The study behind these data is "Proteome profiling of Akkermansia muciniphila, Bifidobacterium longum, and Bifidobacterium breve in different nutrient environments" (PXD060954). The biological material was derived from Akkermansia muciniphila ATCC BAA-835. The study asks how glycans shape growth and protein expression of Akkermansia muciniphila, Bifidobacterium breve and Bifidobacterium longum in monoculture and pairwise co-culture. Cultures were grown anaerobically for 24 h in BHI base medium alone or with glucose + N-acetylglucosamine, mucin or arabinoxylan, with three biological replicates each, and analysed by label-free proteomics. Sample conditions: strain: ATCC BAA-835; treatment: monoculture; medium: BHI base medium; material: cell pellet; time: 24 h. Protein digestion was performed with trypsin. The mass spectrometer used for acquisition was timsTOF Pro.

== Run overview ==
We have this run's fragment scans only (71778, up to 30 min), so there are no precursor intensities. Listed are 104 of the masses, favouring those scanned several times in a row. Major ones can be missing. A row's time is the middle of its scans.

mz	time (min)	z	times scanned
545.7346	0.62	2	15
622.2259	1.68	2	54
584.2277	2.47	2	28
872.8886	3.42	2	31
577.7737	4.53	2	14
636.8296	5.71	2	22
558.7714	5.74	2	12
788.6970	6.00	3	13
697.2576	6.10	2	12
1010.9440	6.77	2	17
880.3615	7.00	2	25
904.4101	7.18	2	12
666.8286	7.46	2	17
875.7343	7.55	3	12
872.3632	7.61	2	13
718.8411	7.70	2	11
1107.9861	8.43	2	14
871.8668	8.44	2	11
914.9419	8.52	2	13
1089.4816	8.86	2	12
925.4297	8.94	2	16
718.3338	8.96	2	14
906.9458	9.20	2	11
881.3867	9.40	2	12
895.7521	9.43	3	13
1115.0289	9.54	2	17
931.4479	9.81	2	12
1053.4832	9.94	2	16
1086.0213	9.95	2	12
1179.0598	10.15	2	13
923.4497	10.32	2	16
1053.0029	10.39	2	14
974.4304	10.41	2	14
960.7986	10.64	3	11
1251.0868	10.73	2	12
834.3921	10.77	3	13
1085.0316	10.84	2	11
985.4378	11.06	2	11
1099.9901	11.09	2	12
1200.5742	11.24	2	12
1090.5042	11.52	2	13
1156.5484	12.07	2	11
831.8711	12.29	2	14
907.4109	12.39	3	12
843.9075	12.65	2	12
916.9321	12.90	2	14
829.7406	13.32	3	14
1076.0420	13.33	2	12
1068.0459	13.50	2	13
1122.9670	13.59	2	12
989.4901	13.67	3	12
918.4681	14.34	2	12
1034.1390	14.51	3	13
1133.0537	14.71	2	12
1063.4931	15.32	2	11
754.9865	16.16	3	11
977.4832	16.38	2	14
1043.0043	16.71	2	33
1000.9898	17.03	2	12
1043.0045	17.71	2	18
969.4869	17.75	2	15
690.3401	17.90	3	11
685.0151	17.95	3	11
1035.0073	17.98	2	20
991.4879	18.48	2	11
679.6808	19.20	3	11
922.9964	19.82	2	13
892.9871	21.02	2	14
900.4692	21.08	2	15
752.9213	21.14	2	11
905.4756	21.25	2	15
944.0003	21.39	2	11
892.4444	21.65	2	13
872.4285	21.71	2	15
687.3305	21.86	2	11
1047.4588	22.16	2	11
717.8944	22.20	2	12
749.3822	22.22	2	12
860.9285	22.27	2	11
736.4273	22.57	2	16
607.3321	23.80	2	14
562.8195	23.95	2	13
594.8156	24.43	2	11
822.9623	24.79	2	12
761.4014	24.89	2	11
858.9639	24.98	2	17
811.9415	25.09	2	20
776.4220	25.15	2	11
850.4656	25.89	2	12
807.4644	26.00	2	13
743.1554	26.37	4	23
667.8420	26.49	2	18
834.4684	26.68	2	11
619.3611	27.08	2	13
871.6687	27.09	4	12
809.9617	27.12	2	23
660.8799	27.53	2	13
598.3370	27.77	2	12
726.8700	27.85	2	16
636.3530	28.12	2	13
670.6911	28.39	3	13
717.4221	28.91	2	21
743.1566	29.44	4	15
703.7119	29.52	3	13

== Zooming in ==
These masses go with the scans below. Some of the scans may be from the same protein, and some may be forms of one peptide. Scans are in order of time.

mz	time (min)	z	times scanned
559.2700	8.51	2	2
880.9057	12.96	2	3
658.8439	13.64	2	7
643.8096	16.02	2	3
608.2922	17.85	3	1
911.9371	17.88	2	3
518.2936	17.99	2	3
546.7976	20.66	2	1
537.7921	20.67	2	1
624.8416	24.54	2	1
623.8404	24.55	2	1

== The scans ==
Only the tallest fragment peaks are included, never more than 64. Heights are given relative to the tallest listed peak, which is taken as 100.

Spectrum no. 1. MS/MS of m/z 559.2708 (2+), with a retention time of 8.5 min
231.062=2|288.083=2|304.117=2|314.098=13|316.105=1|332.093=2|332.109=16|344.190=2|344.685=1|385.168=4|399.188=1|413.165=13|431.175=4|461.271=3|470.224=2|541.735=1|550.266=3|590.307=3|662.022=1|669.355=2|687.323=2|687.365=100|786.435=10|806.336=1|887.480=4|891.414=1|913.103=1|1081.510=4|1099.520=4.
Assigned peaks:
687.365  y7
332.109  b3
314.098  b3-H2O
413.165  b4-H2O
786.435  y8
431.175  b4
887.480  y9
590.307  y6
461.271  y5
550.266  precursor-H2O++
470.224  int(PETAA)
669.355  y7-H2O
344.190  y7++
231.062  b2
304.117  a3
399.188  int(PETA)
Suggested sequence: DDTVPETAAAK (0.99)

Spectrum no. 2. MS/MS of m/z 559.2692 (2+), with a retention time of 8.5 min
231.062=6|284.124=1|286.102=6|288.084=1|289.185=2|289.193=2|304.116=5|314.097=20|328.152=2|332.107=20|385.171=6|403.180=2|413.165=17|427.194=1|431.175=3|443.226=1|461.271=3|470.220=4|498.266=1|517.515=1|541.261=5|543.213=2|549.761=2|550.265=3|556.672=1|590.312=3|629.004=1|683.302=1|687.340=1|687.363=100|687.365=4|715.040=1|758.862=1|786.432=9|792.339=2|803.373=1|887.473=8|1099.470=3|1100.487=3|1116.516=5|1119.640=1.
Same precursor as scan 1 and at about the same time. Shared peaks include that scan's b2, b3, b4, y5, y6, y7, y8 and y9.
Assigned peaks:
332.107  b3
314.097  b3-H2O
413.165  b4-H2O
786.432  y8
887.473  y9
231.062  b2
541.261  int(PETAAA)
304.116  a3
470.220  int(PETAA)
687.365  y7
431.175  b4
550.265  precursor-H2O++
461.271  y5
590.312  y6
328.152  int(PET)
289.185  y3
403.180  a4
Suggested sequence: DDTVPETAAAK (0.99)

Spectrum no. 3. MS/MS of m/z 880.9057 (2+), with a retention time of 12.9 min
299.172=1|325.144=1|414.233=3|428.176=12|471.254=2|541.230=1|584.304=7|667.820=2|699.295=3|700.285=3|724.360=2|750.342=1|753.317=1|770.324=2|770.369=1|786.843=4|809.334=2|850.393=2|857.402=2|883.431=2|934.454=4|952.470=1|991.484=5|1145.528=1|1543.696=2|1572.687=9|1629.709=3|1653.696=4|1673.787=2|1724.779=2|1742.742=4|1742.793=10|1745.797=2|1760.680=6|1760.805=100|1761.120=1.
Assigned peaks: nothing assigned
Suggested sequence: none found

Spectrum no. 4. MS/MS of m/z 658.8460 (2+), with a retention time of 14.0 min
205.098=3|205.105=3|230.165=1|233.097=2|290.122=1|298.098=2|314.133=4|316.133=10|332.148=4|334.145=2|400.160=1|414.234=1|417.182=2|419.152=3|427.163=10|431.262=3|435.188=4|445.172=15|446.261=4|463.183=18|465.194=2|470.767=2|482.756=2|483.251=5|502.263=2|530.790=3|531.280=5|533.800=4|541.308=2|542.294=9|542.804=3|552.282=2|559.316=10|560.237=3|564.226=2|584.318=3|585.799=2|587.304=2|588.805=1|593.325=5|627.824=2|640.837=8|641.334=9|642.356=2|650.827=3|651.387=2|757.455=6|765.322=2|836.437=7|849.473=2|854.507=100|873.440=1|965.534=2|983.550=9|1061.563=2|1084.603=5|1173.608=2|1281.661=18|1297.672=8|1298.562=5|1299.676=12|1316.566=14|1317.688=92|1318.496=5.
Assigned peaks:
854.507  y8
463.183  b4
445.172  b4-H2O
316.133  b3-H2O
559.316  y5
542.294  y5-NH3
983.550  y9
757.455  y7
1084.603  y10
593.325  y11++
533.800  y10-H2O++
435.188  a4
542.804  y10++
205.098  a2
431.262  y4
584.318  y11-H2O++
560.237  b5
233.097  b2
334.145  b3
965.534  y9-H2O
414.234  y4-NH3
Suggested sequence: MTTEPVVQNLGK (0.99)

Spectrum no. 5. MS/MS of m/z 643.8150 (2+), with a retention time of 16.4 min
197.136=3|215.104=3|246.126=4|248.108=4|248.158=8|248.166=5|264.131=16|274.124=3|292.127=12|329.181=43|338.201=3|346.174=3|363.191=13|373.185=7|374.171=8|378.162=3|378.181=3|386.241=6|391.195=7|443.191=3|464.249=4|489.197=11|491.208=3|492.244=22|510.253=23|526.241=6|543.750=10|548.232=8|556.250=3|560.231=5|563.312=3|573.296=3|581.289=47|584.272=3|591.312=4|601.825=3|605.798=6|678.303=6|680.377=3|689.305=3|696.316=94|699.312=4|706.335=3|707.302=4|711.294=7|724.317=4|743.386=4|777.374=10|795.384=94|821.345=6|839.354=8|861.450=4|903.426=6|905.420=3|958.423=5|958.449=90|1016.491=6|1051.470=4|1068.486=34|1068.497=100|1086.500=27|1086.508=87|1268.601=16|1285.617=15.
Assigned peaks:
1068.497  y9-H2O
696.316  y6
795.384  y7
958.449  y8
1086.508  y9
581.289  y5
329.181  b3
510.253  y4
492.244  b4
264.131  int(QY-CO)
363.191  y3
292.127  int(QY)
543.750  y9++
777.374  b7
248.158  y2
391.195  int(QYV)
678.303  y6-H2O
591.312  b5
464.249  a4
215.104  int(VD)
573.296  b5-H2O
563.312  a5
706.335  b6
378.162  int(YVD)
689.305  b6-NH3
Suggested sequence: SIQYVDAFDTK (0.99)

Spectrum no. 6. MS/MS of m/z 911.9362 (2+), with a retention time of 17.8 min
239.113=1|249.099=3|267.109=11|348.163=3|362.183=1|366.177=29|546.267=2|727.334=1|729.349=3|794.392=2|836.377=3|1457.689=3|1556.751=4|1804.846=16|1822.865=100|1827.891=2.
Assigned peaks:
1822.865  precursor
366.177  b3
267.109  b2
1556.751  y13
1457.689  y12
729.349  y12++
348.163  b3-H2O
836.377  y7
249.099  b2-H2O
546.267  b5-H2O
727.334  b6
239.113  a2
Suggested sequence: EHVPTYFIESAEC[+57.0215]IK (0.90)

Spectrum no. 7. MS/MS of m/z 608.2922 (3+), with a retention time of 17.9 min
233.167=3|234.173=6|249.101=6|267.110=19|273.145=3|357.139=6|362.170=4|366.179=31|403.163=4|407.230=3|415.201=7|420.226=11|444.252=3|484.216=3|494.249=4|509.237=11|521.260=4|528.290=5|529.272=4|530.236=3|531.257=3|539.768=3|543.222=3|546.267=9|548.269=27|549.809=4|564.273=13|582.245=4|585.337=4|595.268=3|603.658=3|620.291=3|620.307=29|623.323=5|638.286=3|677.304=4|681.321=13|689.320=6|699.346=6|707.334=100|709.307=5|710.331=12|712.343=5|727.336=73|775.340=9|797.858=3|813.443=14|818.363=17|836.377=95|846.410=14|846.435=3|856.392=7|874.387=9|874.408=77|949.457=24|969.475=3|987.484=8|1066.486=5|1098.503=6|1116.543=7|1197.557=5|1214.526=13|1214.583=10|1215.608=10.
The same neutral mass as scan 6, at another charge and at about the same time. The peaks in common include that scan's b2, b3, b6 and y7.
Assigned peaks:
707.334  y6
836.377  y7
874.408  b7
727.336  b6
366.179  b3
620.307  y5
949.457  y8
267.110  b2
818.363  y7-H2O
846.410  a7
564.273  b5
509.237  int(PTYF)
420.226  y3
546.267  b5-H2O
987.484  b8
856.392  b7-H2O
1116.543  b9
699.346  a6
689.320  y6-H2O
249.101  b2-H2O
494.249  b8++
403.163  int(EC[+57.0215]I)
362.170  int(PTY)
969.475  b8-H2O
531.257  y4-H2O
539.768  y9-H2O++
Suggested sequence: EHVPTYFIESAEC[+57.0215]IK (0.99)

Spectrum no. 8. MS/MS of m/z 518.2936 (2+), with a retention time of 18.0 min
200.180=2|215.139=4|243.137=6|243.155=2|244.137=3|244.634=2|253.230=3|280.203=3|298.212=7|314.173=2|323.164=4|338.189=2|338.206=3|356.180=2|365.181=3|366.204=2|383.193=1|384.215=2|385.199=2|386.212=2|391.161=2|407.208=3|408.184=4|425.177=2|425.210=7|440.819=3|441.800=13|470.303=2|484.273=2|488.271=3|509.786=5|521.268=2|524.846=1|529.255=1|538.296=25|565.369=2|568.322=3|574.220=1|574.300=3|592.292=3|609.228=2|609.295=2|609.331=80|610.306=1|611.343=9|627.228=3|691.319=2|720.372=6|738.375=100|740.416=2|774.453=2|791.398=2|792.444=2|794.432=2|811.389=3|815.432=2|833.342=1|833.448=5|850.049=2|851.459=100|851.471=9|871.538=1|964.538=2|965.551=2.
Assigned peaks:
738.375  y6
851.459  y7
609.331  y5
538.296  y4
298.212  b3
425.210  y3
720.372  y6-H2O
509.786  precursor-NH3++
833.448  y7-H2O
408.184  y3-NH3
407.208  y3-H2O
280.203  b3-H2O
521.268  y4-NH3
964.538  y8
Suggested sequence: AILEALSYR (0.99)

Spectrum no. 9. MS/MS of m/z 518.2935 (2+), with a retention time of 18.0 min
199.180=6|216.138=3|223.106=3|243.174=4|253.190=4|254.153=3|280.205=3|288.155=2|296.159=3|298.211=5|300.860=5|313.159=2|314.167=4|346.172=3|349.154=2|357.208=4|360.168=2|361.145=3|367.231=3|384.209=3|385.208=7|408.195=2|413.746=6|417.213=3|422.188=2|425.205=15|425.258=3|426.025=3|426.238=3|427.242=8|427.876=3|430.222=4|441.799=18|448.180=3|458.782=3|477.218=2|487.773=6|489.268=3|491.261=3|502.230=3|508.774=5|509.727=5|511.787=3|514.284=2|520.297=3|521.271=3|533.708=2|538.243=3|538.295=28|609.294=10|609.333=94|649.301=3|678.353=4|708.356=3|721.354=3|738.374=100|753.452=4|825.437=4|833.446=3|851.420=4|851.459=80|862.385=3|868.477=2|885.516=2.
The same precursor as scan 8 and at about the same time. Shared peaks include scan 8's b3, y4, y5, y6 and y7.
Assigned peaks:
738.374  y6
609.333  y5
851.459  y7
538.295  y4
298.211  b3
314.167  int(LEA)
721.354  y6-NH3
833.446  y7-H2O
296.159  int(LEA-H2O)
521.271  y4-NH3
Suggested sequence: AILEALSYR (0.99)

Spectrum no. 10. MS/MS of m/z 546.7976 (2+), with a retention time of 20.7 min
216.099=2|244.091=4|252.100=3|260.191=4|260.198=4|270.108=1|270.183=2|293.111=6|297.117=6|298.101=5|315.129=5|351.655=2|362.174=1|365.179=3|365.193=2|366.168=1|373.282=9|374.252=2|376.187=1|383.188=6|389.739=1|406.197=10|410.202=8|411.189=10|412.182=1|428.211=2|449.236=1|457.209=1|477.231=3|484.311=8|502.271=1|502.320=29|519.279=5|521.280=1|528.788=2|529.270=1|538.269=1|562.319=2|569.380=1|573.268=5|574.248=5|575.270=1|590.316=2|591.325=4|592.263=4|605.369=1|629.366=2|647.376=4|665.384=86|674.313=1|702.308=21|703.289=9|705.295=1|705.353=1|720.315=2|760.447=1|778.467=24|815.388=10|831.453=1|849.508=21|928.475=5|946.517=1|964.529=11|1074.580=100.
Assigned peaks:
665.384  y5
502.320  y4
778.467  y6
849.508  y7
702.308  b6-H2O
964.529  y8
411.189  b4-NH3
406.197  int(LYE)
815.388  b7-H2O
373.282  y3
703.289  b6-NH3
410.202  b4-H2O
484.311  y4-H2O
293.111  int(YE)
297.117  b3-H2O
573.268  b5-H2O
574.248  b5-NH3
315.129  b3
519.279  int(LYEL)
298.101  b3-NH3
928.475  b8-H2O
244.091  b2
260.198  y2
647.376  y5-H2O
477.231  int(ALYE)
428.211  b4
216.099  a2
720.315  b6
946.517  y8-H2O
760.447  y6-H2O
389.739  y6++
Suggested sequence: QDALYELLK (0.99)

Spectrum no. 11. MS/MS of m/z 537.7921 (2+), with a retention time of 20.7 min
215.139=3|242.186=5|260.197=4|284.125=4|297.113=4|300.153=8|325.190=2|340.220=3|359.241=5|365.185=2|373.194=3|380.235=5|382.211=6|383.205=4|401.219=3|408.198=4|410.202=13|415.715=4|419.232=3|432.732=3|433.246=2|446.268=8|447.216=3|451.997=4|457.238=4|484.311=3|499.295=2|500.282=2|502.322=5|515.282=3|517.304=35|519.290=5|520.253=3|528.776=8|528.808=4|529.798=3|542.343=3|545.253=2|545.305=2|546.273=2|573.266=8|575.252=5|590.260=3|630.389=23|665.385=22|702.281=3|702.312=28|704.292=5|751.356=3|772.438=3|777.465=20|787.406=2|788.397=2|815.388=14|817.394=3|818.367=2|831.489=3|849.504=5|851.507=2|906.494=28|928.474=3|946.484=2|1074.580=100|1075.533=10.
Relative to scan 10, this peptide measures about 18.01 Da lighter. The peaks in common include that scan's y2, y4, y5 and y7. Moved by the same mass: that scan's b4 to 410.202, b6 to 702.312.
Assigned peaks:
1074.580  precursor
702.312  b6
665.385  y5
815.388  b7
410.202  b4
573.266  b5
502.322  y4
242.186  y2-H2O
849.504  y7
260.197  y2
831.489  y7-H2O
484.311  y4-H2O
928.474  b8
Suggested sequence: QD[-18.0106]ALYELLK (0.85); or anything else (0.15)

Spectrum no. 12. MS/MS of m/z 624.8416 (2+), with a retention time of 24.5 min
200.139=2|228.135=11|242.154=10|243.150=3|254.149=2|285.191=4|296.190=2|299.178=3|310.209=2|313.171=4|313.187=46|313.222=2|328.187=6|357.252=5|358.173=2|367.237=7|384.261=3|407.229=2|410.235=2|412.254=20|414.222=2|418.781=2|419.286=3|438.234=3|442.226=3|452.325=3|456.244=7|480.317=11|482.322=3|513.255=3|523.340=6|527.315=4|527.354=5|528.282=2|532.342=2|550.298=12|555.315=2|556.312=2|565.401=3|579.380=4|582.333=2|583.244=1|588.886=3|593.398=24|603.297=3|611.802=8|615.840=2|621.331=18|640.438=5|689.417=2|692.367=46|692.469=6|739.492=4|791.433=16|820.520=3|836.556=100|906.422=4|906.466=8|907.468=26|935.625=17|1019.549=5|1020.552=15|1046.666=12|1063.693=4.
Assigned peaks:
692.367  y6
907.468  y8 iso1
621.331  y5
791.433  y7
1020.552  y9 iso1
550.298  y4
228.135  b3
906.466  y8
456.244  b5
328.187  int(VLD)
1019.549  y9
527.315  a6
438.234  b5-H2O
555.315  b6
200.139  a3
Suggested sequence: AGVLDVAAFLDR via the M+2 peak (0.99)

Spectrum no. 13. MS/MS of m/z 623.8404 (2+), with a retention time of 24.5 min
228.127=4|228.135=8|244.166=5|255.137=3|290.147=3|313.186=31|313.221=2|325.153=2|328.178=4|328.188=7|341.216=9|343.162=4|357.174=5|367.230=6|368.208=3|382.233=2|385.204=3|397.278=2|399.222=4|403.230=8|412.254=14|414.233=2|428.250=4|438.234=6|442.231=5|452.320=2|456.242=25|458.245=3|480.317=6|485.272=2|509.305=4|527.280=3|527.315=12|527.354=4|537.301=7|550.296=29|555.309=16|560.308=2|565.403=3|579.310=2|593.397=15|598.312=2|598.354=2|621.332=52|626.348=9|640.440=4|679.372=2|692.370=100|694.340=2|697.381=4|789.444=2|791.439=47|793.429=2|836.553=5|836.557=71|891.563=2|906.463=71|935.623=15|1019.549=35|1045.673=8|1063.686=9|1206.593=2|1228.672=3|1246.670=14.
Assigned peaks:
692.370  y6
906.463  y8
621.332  y5
791.439  y7
1019.549  y9
550.296  y4
456.242  b5
555.309  b6
1246.670  precursor
527.315  a6
626.348  b7
341.216  b4
403.230  y3
228.135  b3
537.301  b6-H2O
328.188  int(VLD)
438.234  b5-H2O
357.174  int(DVAA)
428.250  a5
399.222  int(LDVA)
697.381  b8
290.147  y2
385.204  int(GVLD)
313.221  a4
679.372  b8-H2O
598.354  a7
579.310  y11-H2O++
Suggested sequence: AGVLDVAAFLDR (0.99)
Likely interfering peptide: ALQVPVLGIIPK, charge 2, m/z 624.40; its peaks: y2 244.166, b3 313.186, b4 412.254, b5 509.305, y5 527.354, y6 640.440, y8 836.557, b9 891.563, y9 935.623, y10 1063.686

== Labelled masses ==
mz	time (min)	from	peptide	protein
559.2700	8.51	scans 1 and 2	DDTVPETAAAK	Uncharacterized protein (B2UQT1)
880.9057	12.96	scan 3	no label	-
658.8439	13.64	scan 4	MTTEPVVQNLGK	ispH
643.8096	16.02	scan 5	SIQYVDAFDTK	ispH
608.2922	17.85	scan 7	EHVPTYFIESAEC[+57.0215]IK	ispH
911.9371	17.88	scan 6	EHVPTYFIESAEC[+57.0215]IK	ispH
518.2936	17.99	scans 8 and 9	AILEALSYR	Uncharacterized protein (B2UQT1)
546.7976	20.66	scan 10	QDALYELLK	ispH
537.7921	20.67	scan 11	QD[-18.0106]ALYELLK	ispH
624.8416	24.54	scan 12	AGVLDVAAFLDR via the M+2 peak	Uncharacterized protein (B2UQT1)
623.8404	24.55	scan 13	AGVLDVAAFLDR	Uncharacterized protein (B2UQT1)

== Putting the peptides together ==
- Scans 1, 2, 8, 9, 12 and 13: 3 peptides of Uncharacterized protein (Amuc_0987, B2UQT1). These scans cover residues 18-29 and 61-80 of its 90 residues.
- Scans 4, 5, 6, 7, 10 and 11: 4 peptides of 4-hydroxy-3-methylbut-2-enyl diphosphate reductase (ispH, B2UM22). These scans cover residues 293-301, 327-352 and 359-370 of its 399 residues.